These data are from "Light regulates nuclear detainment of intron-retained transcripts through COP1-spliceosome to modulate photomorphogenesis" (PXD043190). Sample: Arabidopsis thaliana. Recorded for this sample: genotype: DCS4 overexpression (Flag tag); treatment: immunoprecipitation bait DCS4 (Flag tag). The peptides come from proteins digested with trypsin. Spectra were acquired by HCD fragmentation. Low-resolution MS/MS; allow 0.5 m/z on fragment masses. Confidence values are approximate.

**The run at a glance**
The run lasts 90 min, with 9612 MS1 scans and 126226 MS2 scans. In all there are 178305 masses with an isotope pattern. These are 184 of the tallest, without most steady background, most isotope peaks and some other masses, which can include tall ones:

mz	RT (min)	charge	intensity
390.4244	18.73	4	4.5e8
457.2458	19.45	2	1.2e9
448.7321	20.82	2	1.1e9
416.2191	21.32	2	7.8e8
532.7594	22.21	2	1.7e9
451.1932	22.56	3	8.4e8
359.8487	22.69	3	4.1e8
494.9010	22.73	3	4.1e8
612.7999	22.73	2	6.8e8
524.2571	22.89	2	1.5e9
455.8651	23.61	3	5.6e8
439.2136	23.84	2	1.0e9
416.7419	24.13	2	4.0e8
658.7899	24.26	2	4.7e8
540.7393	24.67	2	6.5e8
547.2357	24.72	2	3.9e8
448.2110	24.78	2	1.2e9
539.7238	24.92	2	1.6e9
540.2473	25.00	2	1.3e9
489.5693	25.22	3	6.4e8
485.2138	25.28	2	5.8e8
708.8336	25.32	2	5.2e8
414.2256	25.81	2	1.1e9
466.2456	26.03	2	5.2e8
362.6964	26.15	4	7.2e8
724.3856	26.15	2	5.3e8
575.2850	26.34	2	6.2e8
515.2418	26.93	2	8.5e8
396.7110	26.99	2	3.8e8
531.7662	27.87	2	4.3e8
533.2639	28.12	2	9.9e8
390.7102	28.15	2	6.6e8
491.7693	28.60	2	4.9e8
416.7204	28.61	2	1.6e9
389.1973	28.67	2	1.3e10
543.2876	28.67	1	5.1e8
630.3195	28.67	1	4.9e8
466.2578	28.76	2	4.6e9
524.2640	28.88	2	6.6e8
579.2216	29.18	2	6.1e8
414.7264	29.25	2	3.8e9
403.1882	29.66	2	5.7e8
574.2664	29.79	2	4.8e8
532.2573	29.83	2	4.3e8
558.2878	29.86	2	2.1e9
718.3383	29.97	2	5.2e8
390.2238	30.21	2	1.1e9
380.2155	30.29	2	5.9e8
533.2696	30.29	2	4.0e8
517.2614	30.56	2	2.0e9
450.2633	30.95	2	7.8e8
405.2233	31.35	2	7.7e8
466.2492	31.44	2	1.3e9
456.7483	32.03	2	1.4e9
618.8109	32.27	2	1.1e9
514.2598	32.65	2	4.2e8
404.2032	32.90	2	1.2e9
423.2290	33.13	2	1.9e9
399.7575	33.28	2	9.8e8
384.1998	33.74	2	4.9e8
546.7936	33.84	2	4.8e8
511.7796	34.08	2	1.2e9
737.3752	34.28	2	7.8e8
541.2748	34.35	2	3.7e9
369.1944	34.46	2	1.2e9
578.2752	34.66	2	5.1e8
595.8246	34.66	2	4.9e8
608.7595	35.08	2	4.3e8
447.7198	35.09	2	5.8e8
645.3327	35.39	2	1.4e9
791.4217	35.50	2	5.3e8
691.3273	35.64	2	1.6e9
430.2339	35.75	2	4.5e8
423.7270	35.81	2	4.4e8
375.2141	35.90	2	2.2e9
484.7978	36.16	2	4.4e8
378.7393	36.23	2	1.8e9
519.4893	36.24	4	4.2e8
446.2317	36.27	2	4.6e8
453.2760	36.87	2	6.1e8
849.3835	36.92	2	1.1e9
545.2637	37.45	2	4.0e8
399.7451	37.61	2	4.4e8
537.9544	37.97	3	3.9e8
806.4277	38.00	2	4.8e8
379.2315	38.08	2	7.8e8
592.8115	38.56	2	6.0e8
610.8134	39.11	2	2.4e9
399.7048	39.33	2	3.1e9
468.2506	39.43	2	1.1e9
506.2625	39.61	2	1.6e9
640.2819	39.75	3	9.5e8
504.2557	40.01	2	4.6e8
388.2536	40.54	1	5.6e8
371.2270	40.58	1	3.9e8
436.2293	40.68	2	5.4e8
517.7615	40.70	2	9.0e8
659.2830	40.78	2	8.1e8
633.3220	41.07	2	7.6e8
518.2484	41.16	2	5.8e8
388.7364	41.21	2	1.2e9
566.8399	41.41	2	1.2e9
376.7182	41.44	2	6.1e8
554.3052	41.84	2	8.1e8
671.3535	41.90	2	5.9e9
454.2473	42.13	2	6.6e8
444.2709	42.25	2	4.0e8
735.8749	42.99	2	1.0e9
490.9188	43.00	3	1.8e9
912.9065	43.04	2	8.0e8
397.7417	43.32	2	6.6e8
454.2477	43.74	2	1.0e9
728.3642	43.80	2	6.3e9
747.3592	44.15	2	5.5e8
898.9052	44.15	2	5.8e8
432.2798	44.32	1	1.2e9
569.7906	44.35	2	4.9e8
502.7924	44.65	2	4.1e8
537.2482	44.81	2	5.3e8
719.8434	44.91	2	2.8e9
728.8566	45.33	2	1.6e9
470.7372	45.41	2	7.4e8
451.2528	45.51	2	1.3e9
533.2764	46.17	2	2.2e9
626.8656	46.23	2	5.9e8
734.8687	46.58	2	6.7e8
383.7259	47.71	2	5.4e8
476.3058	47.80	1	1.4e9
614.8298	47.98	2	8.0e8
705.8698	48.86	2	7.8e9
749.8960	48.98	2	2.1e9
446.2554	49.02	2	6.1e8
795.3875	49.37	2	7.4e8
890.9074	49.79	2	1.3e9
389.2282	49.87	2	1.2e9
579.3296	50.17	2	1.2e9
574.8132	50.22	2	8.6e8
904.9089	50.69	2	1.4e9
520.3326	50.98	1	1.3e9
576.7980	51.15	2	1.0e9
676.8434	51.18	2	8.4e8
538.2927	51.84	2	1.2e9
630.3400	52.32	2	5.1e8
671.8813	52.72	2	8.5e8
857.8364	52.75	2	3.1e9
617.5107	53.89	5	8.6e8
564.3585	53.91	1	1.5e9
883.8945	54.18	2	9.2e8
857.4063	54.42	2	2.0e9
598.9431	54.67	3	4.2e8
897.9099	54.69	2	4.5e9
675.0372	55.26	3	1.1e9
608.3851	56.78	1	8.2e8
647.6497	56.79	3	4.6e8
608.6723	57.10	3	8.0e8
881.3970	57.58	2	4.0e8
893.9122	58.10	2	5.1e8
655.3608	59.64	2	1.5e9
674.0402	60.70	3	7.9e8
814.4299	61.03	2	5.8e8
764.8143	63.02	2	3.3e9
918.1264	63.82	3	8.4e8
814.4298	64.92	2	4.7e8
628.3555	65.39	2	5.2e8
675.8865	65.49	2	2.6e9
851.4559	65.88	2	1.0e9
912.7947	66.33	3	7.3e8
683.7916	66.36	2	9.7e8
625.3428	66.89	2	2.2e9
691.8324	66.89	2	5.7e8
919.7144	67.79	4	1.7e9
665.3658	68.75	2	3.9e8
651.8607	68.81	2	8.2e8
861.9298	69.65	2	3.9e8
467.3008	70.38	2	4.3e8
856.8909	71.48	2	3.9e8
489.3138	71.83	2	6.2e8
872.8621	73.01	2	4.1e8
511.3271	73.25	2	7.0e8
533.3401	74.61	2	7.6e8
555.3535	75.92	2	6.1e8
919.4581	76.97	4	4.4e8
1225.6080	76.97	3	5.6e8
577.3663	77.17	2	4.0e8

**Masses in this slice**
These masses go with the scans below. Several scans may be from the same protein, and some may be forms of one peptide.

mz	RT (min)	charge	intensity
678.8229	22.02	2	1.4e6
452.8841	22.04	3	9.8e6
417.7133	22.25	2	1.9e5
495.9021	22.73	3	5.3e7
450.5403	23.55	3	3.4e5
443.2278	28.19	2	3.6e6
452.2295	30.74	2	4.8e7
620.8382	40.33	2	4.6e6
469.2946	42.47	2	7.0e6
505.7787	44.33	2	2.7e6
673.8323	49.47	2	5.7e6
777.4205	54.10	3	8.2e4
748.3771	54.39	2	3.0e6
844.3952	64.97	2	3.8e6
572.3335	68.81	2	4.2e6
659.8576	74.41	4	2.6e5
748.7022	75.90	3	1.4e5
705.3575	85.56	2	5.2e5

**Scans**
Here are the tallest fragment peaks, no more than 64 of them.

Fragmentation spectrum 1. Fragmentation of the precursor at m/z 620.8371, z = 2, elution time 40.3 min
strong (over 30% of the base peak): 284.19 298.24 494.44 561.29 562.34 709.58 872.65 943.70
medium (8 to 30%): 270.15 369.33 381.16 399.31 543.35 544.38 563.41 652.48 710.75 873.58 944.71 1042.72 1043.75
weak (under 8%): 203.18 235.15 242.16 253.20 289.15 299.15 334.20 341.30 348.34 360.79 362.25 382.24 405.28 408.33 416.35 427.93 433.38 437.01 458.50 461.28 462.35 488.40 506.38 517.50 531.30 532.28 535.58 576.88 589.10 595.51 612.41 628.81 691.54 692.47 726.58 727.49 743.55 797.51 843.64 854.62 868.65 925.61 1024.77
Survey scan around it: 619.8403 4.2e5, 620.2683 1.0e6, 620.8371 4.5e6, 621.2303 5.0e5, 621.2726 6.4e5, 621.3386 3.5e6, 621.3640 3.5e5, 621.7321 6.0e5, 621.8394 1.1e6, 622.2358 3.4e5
Fragment matches: y2 at 284.19, y4 at 494.44, y5 at 595.51, y6 at 652.48, y7 at 709.58, y8 at 872.65, y9 at 943.70, y10 at 1042.72, b3 at 298.24, b4 at 369.33, y7-H2O at 691.54, y8-H2O at 854.62, y9-H2O at 925.61, y10-H2O at 1024.77, a3 at 270.15, y7 13C at 710.75, y8 13C at 873.58, y9 13C at 944.71, y10 13C at 1043.75
Possible identities:
1. VVVAYGGTPIHQ 99%
Protein: DEAD-box ATP-dependent RNA helicase 11 (RH11, Q8LA13)

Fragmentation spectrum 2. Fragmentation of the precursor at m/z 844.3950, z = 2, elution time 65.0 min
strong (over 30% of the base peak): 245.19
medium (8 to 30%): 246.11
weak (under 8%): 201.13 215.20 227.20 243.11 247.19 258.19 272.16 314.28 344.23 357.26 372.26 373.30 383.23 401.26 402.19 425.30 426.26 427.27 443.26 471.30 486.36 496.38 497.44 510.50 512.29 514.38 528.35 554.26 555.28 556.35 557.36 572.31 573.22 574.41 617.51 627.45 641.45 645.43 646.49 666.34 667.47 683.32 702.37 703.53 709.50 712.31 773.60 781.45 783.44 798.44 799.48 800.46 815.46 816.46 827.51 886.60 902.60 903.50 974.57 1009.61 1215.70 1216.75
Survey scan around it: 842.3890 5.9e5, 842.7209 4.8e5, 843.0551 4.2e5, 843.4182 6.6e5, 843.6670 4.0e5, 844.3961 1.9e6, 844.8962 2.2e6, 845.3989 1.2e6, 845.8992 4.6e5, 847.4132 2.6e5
Fragment matches: y2 at 245.19, y3 at 344.23, b2 at 201.13, b3 at 272.16, b4 at 401.26, b5 at 514.38, b6 at 645.43, b7 at 773.60, b8 at 902.60, b11 at 1215.70, y2-H2O at 227.20, b4-H2O at 383.23, b5-H2O at 496.38, b6-H2O at 627.45, a4 at 373.30, a5 at 486.36, b6 13C at 646.49, b11 13C at 1216.75
Possible identities:
1. SLAELMQEANQEVPE 99%
Protein: DEAD-box ATP-dependent RNA helicase 11 (RH11, Q8LA13)

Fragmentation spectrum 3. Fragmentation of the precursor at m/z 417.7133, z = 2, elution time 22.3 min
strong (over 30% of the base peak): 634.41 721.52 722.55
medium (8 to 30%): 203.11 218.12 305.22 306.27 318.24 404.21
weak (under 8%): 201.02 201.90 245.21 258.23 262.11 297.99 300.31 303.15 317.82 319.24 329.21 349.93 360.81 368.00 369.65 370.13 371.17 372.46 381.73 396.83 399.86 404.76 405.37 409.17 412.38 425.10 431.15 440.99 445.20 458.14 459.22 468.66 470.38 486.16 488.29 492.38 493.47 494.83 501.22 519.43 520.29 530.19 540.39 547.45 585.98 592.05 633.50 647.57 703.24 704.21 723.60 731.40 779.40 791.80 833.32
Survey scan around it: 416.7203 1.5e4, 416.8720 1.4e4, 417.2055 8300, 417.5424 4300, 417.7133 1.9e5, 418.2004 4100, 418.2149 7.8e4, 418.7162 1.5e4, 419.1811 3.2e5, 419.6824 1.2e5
Fragment matches: y2 at 218.12, y3 at 305.22, y4 at 404.21, y4^2+ at 203.11, y6 at 634.41, y7 at 721.52, b4 at 431.15, b5 at 530.19, y5-H2O at 501.22, y7 13C at 722.55
Possible identities:
1. ISDDVSAK 99%
Protein: ARM repeat superfamily protein (At2g26780, F4IVJ8)

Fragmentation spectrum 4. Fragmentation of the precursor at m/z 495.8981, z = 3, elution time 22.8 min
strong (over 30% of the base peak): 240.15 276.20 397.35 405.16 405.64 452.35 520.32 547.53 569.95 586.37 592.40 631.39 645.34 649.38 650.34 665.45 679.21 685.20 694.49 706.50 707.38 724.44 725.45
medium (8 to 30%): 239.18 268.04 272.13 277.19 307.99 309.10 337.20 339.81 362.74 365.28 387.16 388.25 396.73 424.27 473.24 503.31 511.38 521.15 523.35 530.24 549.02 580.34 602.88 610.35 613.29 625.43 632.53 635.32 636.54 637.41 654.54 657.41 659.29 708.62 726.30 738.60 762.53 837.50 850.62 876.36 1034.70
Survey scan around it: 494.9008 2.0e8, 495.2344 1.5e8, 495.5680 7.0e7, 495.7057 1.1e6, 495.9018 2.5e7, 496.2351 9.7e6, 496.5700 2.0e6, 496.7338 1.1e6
Fragment matches: y2 at 276.20, y3 at 405.16, y4 at 520.32, y5 at 649.38, y6 at 762.53, y7 at 876.36, y9 at 1034.70, y10^2+ at 586.37, b4 at 452.35, b5 at 523.35, b6 at 610.35, b7 at 724.44, b7^2+ at 362.74, b8 at 837.50, y3-NH3 at 388.25, y4-NH3 at 503.31, y4 13C at 521.15, b7 13C at 725.45
Possible identities:
1. VNTHASNLEDEKE 99%
Protein: MAR-binding filament-like protein 1 (MFP1, Q9LW85)

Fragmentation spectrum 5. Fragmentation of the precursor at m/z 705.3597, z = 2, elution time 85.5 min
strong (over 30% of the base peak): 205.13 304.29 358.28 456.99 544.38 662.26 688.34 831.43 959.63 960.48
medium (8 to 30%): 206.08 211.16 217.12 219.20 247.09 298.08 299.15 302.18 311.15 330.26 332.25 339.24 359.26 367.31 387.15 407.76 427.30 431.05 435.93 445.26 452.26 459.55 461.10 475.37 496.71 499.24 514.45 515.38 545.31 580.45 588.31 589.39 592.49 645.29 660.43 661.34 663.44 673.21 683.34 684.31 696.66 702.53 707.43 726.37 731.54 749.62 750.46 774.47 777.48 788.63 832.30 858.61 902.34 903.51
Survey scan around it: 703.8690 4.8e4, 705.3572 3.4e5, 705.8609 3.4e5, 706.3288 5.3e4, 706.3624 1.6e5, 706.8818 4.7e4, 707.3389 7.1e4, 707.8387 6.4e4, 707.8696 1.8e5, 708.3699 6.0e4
Fragment matches: y1 at 205.13, y2 at 304.29, y5 at 661.34, b2 at 217.12, b3 at 330.26, b4 at 387.15, b5 at 515.38, b6 at 662.26, b9 at 959.63, b6-NH3 at 645.29, a3 at 302.18, precursor-H2O^2+ at 696.66, b6 13C at 663.44, b9 13C at 960.48
Possible identities:
1. SELGQFSPIFVW 99%
Protein: Guanylate-binding family protein (GBPL3, F4KG14)

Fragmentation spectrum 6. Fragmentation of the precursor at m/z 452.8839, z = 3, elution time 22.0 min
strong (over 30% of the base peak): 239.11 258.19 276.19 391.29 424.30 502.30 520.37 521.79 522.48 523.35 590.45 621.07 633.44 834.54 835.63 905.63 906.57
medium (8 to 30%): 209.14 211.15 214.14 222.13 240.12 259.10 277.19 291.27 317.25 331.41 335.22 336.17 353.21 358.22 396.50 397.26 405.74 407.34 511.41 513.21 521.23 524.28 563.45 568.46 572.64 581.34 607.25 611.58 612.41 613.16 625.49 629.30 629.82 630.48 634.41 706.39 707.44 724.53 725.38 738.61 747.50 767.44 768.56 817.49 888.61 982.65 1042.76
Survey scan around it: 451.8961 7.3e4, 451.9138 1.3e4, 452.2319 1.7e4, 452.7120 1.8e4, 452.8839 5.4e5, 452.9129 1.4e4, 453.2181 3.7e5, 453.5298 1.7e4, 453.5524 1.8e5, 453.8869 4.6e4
Relative to scan 4, this peptide measures about 129.04 Da lighter. Recurring here: that scan's b7. Moved by the same mass: that scan's y3 to 276.19 (y2 here), y4 to 391.29 (y3 here), y5 to 520.37 (y4 here), y6 to 633.44 (y5 here), y7 to 747.50 (y6 here).
Fragment matches: y2 at 276.19, y3 at 391.29, y4 at 520.37, y5 at 633.44, y5^2+ at 317.25, y6 at 747.50, y7 at 834.54, y8 at 905.63, y9^2+ at 521.79, y10^2+ at 572.64, b7 at 724.53, y7-NH3 at 817.49, y4 13C at 521.23, y5 13C at 634.41, b7 13C at 725.38, y8 13C at 906.57
Possible identities:
1. VNTHASNLEDEK 99%
Protein: MAR-binding filament-like protein 1 (MFP1, Q9LW85)

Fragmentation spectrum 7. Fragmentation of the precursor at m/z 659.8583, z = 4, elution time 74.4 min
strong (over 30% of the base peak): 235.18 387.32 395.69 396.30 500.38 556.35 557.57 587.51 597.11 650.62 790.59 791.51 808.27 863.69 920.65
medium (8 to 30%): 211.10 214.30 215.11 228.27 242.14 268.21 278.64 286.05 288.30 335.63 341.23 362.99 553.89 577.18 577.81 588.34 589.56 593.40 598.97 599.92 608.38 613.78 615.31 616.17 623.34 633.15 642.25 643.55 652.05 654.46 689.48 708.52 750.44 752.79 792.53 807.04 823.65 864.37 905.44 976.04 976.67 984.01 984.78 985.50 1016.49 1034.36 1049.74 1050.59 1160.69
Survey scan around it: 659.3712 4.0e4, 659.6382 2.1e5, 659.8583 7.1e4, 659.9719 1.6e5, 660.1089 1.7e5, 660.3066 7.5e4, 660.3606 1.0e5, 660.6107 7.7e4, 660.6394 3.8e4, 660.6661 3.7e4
Fragment matches: y2 at 288.30, y5 at 556.35, y7 at 790.59, y8 at 905.44, y9 at 976.67, y14^3+ at 500.38, y15^2+ at 807.04, y16^2+ at 863.69, y18^2+ at 984.01, b3-H2O at 268.21, y7 13C at 791.51
Possible identities:
1. GVEATLVQLLDTGILHADPHPGNLR 99%
Protein: hypothetical protein (AT9943_LOCUS8918, A0A7G2ECF9)

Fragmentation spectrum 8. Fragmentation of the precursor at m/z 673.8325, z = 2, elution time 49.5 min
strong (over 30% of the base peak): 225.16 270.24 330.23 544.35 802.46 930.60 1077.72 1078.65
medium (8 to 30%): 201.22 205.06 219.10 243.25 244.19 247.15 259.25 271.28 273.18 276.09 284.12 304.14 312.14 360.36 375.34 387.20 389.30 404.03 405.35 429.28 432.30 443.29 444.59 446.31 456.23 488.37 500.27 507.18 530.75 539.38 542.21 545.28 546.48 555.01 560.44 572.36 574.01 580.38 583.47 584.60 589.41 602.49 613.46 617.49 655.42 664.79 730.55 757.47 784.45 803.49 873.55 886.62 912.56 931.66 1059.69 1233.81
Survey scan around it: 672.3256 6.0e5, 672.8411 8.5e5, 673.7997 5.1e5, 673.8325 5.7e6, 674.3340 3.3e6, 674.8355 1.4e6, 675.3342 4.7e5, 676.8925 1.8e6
Fragment matches: y2 at 243.25, y3 at 330.23, y4 at 443.29, y5 at 544.35, y7 at 802.46, y8 at 873.55, y9 at 930.60, y10 at 1077.72, y10^2+ at 539.38, y12 at 1233.81, y12^2+ at 617.49, b3 at 270.24, y2-H2O at 225.16, y6-H2O at 655.42, y7-H2O at 784.45, b9-H2O at 886.62, a4 at 389.30, a5 at 446.31, precursor-H2O^2+ at 664.79, y9 13C at 931.66, y10 13C at 1078.65
Possible identities:
1. IGVFGAEETISSH 99%
Protein: Phosphoinositide phosphatase SAC7 (SAC7, Q9C5G5)

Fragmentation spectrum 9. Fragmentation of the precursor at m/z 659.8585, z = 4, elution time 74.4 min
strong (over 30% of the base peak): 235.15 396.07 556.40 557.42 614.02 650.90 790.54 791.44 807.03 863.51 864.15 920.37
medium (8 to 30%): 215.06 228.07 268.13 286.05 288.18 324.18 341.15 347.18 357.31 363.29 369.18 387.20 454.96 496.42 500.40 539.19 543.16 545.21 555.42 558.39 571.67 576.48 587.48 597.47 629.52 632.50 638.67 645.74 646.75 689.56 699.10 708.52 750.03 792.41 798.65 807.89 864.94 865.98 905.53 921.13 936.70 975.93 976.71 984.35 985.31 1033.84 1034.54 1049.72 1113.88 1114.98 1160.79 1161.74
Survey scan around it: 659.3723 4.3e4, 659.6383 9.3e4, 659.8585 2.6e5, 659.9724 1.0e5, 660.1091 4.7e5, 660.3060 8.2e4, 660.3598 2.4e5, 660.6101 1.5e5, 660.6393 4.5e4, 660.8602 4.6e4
Same precursor as scan 7 and at about the same time. The peaks in common include scan 7's y2, y5, y7, y8, y15^2+, y16^2+ and y18^2+.
Fragment matches: y2 at 288.18, y5 at 556.40, y7 at 790.54, y7^2+ at 396.07, y8 at 905.53, y13^2+ at 699.10, y15^2+ at 807.03, y16^2+ at 863.51, y17^2+ at 920.37, y18^2+ at 984.35, y19^2+ at 1033.84, b4 at 357.31, b3-H2O at 268.13, y17^3+ or y11^2+ at 614.02, y7 13C at 791.44
Possible identities:
1. GVEATLVQLLDTGILHADPHPGNLR 99%
Protein: hypothetical protein (AT9943_LOCUS8918, A0A7G2ECF9)

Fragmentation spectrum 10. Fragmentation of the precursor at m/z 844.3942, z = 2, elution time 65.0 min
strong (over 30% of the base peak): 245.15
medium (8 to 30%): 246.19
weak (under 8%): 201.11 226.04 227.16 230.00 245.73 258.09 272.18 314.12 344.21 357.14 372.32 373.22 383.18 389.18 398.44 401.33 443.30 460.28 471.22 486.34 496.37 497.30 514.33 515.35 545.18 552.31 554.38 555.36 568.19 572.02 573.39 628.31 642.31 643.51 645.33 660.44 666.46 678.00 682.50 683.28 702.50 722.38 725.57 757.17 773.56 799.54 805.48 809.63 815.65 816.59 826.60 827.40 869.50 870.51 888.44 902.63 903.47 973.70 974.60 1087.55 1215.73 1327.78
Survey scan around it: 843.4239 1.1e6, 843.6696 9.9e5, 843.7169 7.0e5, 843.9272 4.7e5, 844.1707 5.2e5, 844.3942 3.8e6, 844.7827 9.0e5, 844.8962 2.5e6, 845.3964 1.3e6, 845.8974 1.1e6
Same precursor as scan 2 and at about the same time. Recurring here: scan 2's b4, b5, b6, b7, b8, b11, y2 and y3.
Fragment matches: y2 at 245.15, y3 at 344.21, b2 at 201.11, b3 at 272.18, b4 at 401.33, b5 at 514.33, b6 at 645.33, b7 at 773.56, b8 at 902.63, b9 at 973.70, b10 at 1087.55, b11 at 1215.73, y2-H2O at 227.16, b4-H2O at 383.18, b5-H2O at 496.37, a5 at 486.34, b5 13C at 515.35, b8 13C at 903.47, b9 13C at 974.60
Possible identities:
1. SLAELMQEANQEVPE 99%
Protein: DEAD-box ATP-dependent RNA helicase 11 (RH11, Q8LA13)

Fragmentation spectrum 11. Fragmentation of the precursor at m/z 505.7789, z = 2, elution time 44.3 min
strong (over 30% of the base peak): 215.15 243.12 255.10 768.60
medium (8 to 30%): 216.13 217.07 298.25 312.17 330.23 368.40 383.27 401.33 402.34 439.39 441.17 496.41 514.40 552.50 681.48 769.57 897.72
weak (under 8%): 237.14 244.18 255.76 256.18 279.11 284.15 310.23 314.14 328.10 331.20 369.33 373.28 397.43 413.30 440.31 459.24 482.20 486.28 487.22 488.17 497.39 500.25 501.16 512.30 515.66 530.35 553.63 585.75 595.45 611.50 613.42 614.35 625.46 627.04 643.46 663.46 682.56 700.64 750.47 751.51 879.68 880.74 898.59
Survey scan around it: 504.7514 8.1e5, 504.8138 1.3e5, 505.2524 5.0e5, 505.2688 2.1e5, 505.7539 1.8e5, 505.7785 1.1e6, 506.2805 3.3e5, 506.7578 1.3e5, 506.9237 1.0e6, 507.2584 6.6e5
Fragment matches: y2 at 255.10, y3 at 368.40, y4 at 439.39, y5 at 552.50, y6 at 681.48, y7 at 768.60, y8 at 897.72, b2 at 243.12, b3 at 330.23, b4 at 459.24, b6 at 643.46, y6-H2O at 663.46, y7-H2O at 750.47, b3-H2O at 312.17, b4-H2O at 441.17, b6-H2O at 625.46, a2 at 215.15, y3 13C at 369.33, y4 13C at 440.31, y5 13C at 553.63, y6 13C at 682.56, y7 13C at 769.57, y8 13C at 898.59
Possible identities:
1. LESELAIVH 99%
Protein: MAR-binding filament-like protein 1 (MFP1, Q9LW85)

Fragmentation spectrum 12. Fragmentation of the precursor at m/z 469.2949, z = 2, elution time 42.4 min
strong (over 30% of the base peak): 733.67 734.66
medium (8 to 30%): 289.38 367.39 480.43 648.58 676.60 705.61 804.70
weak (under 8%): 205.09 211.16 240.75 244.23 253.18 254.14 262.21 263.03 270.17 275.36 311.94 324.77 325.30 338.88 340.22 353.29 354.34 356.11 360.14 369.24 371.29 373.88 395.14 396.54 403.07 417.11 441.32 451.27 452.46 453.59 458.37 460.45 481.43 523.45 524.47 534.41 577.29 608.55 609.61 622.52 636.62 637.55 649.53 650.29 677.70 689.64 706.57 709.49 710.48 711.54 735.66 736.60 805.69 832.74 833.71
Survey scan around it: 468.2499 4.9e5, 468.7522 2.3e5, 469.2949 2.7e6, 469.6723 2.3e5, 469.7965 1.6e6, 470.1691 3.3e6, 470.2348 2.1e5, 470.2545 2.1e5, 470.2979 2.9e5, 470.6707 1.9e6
Fragment matches: y2 at 205.09, y5 at 458.37, b2 at 270.17, b3 at 367.39, b4 at 480.43, b5^2+ at 289.38, b6 at 676.60, b7 at 733.67, b8 at 832.74, y3-H2O at 244.23, b2-NH3 at 253.18, a6 at 648.58, a7 at 705.61, a8 at 804.70, b4 13C at 481.43, b6 13C at 677.70, b7 13C at 734.66, b8 13C at 833.71
Possible identities:
1. LRPIPVGVS 99%
Protein: Protease Do-like 1, chloroplastic (DEGP1, O22609)

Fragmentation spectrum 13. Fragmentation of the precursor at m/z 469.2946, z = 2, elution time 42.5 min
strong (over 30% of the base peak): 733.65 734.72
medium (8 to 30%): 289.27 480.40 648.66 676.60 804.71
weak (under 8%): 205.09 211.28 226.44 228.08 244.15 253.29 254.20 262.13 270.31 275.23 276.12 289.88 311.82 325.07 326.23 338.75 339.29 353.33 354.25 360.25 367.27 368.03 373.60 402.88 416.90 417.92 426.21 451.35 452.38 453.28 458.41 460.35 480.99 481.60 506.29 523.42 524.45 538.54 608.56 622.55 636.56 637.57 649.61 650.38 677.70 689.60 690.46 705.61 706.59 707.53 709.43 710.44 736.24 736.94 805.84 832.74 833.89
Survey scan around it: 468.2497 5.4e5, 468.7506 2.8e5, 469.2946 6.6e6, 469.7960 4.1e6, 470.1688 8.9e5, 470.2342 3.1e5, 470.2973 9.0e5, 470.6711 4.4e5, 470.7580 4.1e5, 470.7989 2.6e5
Same precursor as scan 12 and at about the same time. Recurring here: scan 12's b3, b4, b5^2+, b6, b7, b8, y2 and y5.
Fragment matches: y2 at 205.09, y3 at 262.13, y5 at 458.41, b2 at 270.31, b3 at 367.27, b4 at 480.40, b5^2+ at 289.27, b6 at 676.60, b7 at 733.65, b8 at 832.74, y3-H2O at 244.15, b2-NH3 at 253.29, a6 at 648.66, a7 at 705.61, a8 at 804.71, b6 13C at 677.70, b7 13C at 734.72, b8 13C at 833.89
Possible identities:
1. LRPIPVGVS 99%
Protein: Protease Do-like 1, chloroplastic (DEGP1, O22609)

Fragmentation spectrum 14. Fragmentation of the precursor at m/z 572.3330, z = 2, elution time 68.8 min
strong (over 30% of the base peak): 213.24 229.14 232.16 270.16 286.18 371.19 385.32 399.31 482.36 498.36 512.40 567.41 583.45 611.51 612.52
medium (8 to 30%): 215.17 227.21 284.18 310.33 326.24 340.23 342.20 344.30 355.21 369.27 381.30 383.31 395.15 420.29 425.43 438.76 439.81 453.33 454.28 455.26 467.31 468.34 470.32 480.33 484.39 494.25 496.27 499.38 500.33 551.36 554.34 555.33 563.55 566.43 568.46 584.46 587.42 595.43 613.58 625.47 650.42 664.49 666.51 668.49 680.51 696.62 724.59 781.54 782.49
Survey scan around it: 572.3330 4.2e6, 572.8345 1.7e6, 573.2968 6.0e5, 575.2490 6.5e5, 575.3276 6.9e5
Fragment matches: y2 at 232.16, y4 at 420.29, b2 at 213.24, b3 at 326.24, b4 at 383.31, b5 at 498.36, b6 at 611.51, b7 at 724.59, y2-NH3 at 215.17, b5-H2O at 480.33, precursor-H2O^2+ at 563.55, b5 13C at 499.38, b6 13C at 612.52
Possible identities:
1. LVLGDIITSVN 95%
Protein: Protease Do-like 1, chloroplastic (DEGP1, O22609)

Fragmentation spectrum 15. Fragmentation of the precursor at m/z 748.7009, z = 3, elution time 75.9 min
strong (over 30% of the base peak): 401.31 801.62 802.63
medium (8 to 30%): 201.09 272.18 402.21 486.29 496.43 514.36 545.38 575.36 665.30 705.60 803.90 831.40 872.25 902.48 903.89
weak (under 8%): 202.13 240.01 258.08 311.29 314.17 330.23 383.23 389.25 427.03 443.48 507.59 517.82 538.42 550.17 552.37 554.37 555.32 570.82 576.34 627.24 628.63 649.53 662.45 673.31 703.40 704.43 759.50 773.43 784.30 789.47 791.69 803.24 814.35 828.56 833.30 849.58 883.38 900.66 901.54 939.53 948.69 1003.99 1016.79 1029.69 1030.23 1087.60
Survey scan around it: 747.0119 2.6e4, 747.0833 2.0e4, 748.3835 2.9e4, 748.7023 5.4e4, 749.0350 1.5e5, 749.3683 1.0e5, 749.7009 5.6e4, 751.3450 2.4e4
Relative to scan 2, the neutral mass is about 556.31 Da heavier. Recurring here: scan 2's b2, b3, b5, b7 and b8. Moved by the same mass: scan 2's y2 to 801.62 (y6 here), y3 to 900.66 (y7 here).
Fragment matches: y3 at 389.25, y4 at 575.36, y5 at 704.43, y6 at 801.62, y7 at 900.66, y8 at 1029.69, b2 at 201.09, b3 at 272.18, b5 at 514.36, b7 at 773.43, b8 at 902.48, b10 at 1087.60, b4-H2O at 383.23, a5 at 486.29, b4 or y6^2+ at 401.31, y6 13C at 802.63
Possible identities:
1. SLAELMQEANQEVPEWLTR 99%
Protein: DEAD-box ATP-dependent RNA helicase 11 (RH11, Q8LA13)

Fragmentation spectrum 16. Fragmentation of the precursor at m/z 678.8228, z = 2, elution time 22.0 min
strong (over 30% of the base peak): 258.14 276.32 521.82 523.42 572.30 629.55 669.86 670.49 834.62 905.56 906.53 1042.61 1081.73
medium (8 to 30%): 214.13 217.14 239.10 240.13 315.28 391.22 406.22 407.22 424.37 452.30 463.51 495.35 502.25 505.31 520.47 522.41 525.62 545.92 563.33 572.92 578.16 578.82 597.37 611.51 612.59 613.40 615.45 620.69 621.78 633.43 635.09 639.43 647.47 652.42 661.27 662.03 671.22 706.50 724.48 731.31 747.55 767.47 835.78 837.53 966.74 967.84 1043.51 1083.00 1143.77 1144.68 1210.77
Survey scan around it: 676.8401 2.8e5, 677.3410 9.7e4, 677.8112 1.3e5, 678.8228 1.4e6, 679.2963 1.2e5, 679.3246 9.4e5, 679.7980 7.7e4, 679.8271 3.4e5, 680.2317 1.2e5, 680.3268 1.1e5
The same neutral mass as scan 6, at another charge and at about the same time. The peaks in common include that scan's y3, y4, y5, y6, y7, y8, y9^2+ and y10^2+.
Fragment matches: y2 at 276.32, y3 at 391.22, y4 at 520.47, y5 at 633.43, y6 at 747.55, y7 at 834.62, y8 at 905.56, y9 at 1042.61, y9^2+ at 521.82, y10 at 1143.77, y10^2+ at 572.30, y11^2+ at 629.55, b2 at 214.13, b3 at 315.28, b4 at 452.30, b5 at 523.42, b7 at 724.48, b8 at 837.53, b9 at 966.74, b10 at 1081.73, b11 at 1210.77, y4-H2O at 502.25, y5-H2O at 615.45, b5-H2O at 505.31, b7-H2O at 706.50, a4 at 424.37, a5 at 495.35, precursor-H2O^2+ at 669.86, y7 13C at 835.78, y8 13C at 906.53, b9 13C at 967.84, y9 13C at 1043.51, y10 13C at 1144.68
Possible identities:
1. VNTHASNLEDEK 99%
Protein: MAR-binding filament-like protein 1 (MFP1, Q9LW85)

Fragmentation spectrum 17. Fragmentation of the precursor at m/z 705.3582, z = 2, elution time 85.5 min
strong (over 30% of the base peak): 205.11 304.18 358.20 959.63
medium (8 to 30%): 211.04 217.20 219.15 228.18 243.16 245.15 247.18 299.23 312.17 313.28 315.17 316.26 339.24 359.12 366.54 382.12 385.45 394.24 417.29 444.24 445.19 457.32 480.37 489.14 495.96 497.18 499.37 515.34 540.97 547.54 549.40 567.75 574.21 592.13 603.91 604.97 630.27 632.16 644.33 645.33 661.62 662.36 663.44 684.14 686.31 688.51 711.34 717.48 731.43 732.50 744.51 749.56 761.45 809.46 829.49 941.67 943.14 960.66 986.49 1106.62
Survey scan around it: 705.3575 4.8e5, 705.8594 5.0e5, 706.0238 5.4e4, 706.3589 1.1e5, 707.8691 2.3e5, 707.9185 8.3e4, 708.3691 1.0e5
The same precursor as scan 5 and at about the same time. Shared peaks include scan 5's b2, b5, b6, b9, y1, y2 and y5.
Fragment matches: y1 at 205.11, y2 at 304.18, y5 at 661.62, b2 at 217.20, b5 at 515.34, b6 at 662.36, b7 at 749.56, b9 at 959.63, b10 at 1106.62, b3-H2O at 312.17, b6-H2O at 644.33, b6-NH3 at 645.33, b7-H2O at 731.43, b8-NH3 at 829.49, b7-H2O 13C at 732.50, b9 13C at 960.66
Possible identities:
1. SELGQFSPIFVW 99%
Protein: Guanylate-binding family protein (GBPL3, F4KG14)

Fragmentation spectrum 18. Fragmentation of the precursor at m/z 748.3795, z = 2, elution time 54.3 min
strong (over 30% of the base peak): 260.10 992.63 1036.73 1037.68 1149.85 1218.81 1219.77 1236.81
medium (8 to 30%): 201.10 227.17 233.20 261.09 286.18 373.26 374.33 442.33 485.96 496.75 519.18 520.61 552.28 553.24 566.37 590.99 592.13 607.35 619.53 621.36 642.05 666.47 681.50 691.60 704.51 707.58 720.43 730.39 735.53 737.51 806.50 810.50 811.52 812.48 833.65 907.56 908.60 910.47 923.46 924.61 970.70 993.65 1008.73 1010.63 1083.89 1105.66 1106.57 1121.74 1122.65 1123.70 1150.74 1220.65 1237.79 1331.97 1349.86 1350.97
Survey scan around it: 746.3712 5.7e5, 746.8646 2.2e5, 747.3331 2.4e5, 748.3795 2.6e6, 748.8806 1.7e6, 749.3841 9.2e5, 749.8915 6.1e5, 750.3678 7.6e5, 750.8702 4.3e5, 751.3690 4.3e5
Fragment matches: y2 at 260.10, y6 at 704.51, y10 at 1083.89, b2 at 227.17, b6 at 735.53, b8 at 907.56, b9 at 1036.73, b10 at 1149.85, b11 at 1236.81, b12 at 1349.86, y4-H2O at 442.33, b11-H2O at 1218.81, b12-H2O at 1331.97, b8 13C at 908.60, b9 13C at 1037.68, b10 13C at 1150.74, b11-H2O 13C at 1219.77, b11 13C at 1237.79, b12 13C at 1350.97
Possible identities:
1. ILWANHGDEISIQ 99%
Protein: Phosphoinositide phosphatase SAC7 (SAC7, Q9C5G5)

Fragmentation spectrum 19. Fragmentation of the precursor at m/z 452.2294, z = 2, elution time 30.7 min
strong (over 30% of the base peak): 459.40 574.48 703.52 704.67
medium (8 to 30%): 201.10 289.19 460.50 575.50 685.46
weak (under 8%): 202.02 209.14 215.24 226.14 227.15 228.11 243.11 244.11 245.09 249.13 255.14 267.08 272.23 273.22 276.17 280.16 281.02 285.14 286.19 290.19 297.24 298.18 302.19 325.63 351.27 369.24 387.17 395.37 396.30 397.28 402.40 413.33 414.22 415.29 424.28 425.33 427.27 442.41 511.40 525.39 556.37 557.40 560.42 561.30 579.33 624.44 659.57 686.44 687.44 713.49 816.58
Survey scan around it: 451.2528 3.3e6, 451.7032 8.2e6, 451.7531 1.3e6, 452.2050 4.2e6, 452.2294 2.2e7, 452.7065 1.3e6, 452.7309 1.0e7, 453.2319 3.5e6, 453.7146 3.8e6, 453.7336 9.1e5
Fragment matches: y5 at 574.48, y6 at 703.52, b2 at 201.10, b4 at 459.40, y5-NH3 at 557.40, y6-H2O at 685.46, b4 13C at 460.50, y5 13C at 575.50, y6 13C at 704.67
Possible identities:
1. EAEEAARK 25%
2. LESDGNLR 15%
Protein: Tetratricopeptide repeat protein 38 (Q9LFX7), if the peptide is right

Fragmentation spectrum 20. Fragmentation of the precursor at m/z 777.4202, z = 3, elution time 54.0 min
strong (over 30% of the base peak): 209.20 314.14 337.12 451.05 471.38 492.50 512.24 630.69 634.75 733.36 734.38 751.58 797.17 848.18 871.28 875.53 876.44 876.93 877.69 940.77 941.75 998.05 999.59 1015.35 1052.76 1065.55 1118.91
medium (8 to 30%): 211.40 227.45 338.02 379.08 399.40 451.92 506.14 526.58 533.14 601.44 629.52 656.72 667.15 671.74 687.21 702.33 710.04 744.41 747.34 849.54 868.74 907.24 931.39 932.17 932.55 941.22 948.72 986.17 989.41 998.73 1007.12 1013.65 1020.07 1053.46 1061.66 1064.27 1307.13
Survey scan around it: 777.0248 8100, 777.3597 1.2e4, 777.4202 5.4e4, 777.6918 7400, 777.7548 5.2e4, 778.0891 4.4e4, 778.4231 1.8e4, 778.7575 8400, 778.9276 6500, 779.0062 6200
Fragment matches: y9 at 1013.65, y12^2+ at 671.74, y17^2+ at 941.22, y19^2+ at 1061.66, b2 at 209.20, b3 at 337.12, b16^2+ at 875.53, b19^2+ at 1064.27, b19^3+ at 710.04, b18-H2O^2+ at 998.73, y8 or b8 at 876.44, b9 or y18-NH3^2+ at 989.41
Possible identities:
1. AHQIPDTLLSLQHPPTYTLGK 90%
Protein: Octanoyltransferase LIP2, mitochondrial (LIP2, Q9SXP7)

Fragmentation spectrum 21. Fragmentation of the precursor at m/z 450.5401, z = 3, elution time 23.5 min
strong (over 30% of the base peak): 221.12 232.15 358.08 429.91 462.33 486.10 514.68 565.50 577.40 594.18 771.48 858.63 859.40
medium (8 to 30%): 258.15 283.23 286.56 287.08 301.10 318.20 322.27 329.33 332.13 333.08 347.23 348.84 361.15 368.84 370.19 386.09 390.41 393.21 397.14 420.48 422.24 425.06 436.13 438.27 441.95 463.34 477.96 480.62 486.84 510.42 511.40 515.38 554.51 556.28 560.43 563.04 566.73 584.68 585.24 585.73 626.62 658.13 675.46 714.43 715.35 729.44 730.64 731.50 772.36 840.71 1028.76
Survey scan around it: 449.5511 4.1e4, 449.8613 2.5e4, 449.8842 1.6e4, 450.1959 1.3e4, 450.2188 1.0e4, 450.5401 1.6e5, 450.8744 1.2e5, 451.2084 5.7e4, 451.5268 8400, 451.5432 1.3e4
Fragment matches: y2 at 232.15, y3 at 361.15, y4 at 462.33, y5 at 577.40, y6 at 714.43, y6^2+ at 358.08, y7 at 771.48, y7^3+ at 258.15, y8 at 858.63, y8^2+ at 429.91, y9^2+ at 486.10, y10 at 1028.76, y10^2+ at 514.68, y11^2+ at 565.50, y12^2+ at 594.18, b2 at 221.12, b3 at 322.27, y7 13C at 772.36
Possible identities:
1. YGTGLSGHDTEGR 99%
Protein: DNA-(apurinic or apyrimidinic site) endonuclease, chloroplastic (ARP, P45951)

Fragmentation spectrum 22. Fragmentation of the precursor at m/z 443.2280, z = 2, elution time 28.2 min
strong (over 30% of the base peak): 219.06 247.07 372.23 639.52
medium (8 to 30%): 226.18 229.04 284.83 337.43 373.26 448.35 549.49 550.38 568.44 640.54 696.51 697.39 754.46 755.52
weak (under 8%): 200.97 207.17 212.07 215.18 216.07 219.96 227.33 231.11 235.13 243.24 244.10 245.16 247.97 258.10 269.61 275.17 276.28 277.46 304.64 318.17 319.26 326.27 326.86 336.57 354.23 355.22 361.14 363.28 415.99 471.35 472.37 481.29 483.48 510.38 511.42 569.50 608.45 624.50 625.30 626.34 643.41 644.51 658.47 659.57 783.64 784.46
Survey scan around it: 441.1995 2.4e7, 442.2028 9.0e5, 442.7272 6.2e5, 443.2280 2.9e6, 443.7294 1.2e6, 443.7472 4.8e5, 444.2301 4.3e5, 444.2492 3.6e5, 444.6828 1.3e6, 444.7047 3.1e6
Fragment matches: y2 at 275.17, y3 at 372.23, y4 at 471.35, y5 at 568.44, y5^2+ at 284.83, y6 at 639.52, b2 at 247.07, b3 at 318.17, y3-H2O at 354.23, b2-H2O at 229.04, a2 at 219.06, y3 13C at 373.26, y5 13C at 569.50, y6 13C at 640.54
Possible identities:
1. DMAPVPQK 95%
Protein: Phosphoinositide phosphatase SAC7 (SAC7, Q9C5G5)

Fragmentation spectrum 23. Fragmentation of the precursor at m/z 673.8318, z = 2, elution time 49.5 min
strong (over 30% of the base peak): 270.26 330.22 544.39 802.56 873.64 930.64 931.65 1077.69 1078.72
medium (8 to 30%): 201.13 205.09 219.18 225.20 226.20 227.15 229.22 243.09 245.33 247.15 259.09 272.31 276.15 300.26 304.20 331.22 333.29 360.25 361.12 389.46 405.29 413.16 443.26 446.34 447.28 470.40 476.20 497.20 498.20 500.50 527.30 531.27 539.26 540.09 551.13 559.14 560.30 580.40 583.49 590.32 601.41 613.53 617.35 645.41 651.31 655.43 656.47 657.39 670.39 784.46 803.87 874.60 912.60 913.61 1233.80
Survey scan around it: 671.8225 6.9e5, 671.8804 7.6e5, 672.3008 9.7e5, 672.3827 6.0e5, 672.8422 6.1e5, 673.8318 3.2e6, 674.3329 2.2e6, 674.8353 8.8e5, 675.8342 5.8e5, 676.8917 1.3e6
Same precursor as scan 8 and at about the same time. Recurring here: that scan's y3, y4, y5, y7, y8, y9, y10 and y12.
Fragment matches: y2 at 243.09, y3 at 330.22, y4 at 443.26, y5 at 544.39, y7 at 802.56, y8 at 873.64, y9 at 930.64, y10 at 1077.69, y12 at 1233.80, b3 at 270.26, y2-H2O at 225.20, y9-H2O at 912.60, a4 at 389.46, a5 at 446.34, y8 13C at 874.60, y9 13C at 931.65, y10 13C at 1078.72
Possible identities:
1. IGVFGAEETISSH 99%
Protein: Phosphoinositide phosphatase SAC7 (SAC7, Q9C5G5)

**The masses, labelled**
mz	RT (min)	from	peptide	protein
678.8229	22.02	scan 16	VNTHASNLEDEK	MFP1
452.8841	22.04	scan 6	VNTHASNLEDEK	MFP1
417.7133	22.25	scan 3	ISDDVSAK	ARM repeat superfamily protein (F4IVJ8)
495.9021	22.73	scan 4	VNTHASNLEDEKE	MFP1
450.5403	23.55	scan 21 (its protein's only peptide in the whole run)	YGTGLSGHDTEGR	ARP (rests on one peptide)
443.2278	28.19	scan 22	DMAPVPQK	SAC7
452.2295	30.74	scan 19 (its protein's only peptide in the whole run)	EAEEAARK (only a guess)	Tetratricopeptide repeat protein 38 (Q9LFX7), if the peptide is right (rests on one peptide)
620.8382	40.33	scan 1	VVVAYGGTPIHQ	RH11
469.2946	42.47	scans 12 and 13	LRPIPVGVS	DEGP1
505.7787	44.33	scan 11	LESELAIVH	MFP1
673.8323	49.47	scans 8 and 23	IGVFGAEETISSH	SAC7
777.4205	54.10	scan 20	AHQIPDTLLSLQHPPTYTLGK	LIP2
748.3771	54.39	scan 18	ILWANHGDEISIQ	SAC7
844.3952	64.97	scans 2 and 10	SLAELMQEANQEVPE	RH11
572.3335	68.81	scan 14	LVLGDIITSVN	DEGP1
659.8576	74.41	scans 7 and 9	GVEATLVQLLDTGILHADPHPGNLR	hypothetical protein (A0A7G2ECF9)
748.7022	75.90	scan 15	SLAELMQEANQEVPEWLTR	RH11
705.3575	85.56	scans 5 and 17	SELGQFSPIFVW	GBPL3

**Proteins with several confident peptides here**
- Scans 1, 2, 10 and 15: 3 peptides of DEAD-box ATP-dependent RNA helicase 11 (RH11, Q8LA13). These scans cover residues 260-271 and 522-540 of its 612 residues.
- Scans 4, 6, 11 and 16: 3 peptides of MAR-binding filament-like protein 1 (MFP1, Q9LW85). These scans cover residues 474-482 and 618-630 of its 726 residues.
- Scans 8, 18, 22 and 23: 3 peptides of Phosphoinositide phosphatase SAC7 (SAC7, Q9C5G5). These scans cover residues 422-434, 443-455 and 516-523 of its 597 residues.
- Scans 12, 13 and 14: 2 peptides of Protease Do-like 1, chloroplastic (DEGP1, O22609). These scans cover residues 216-224 and 382-392 of its 439 residues.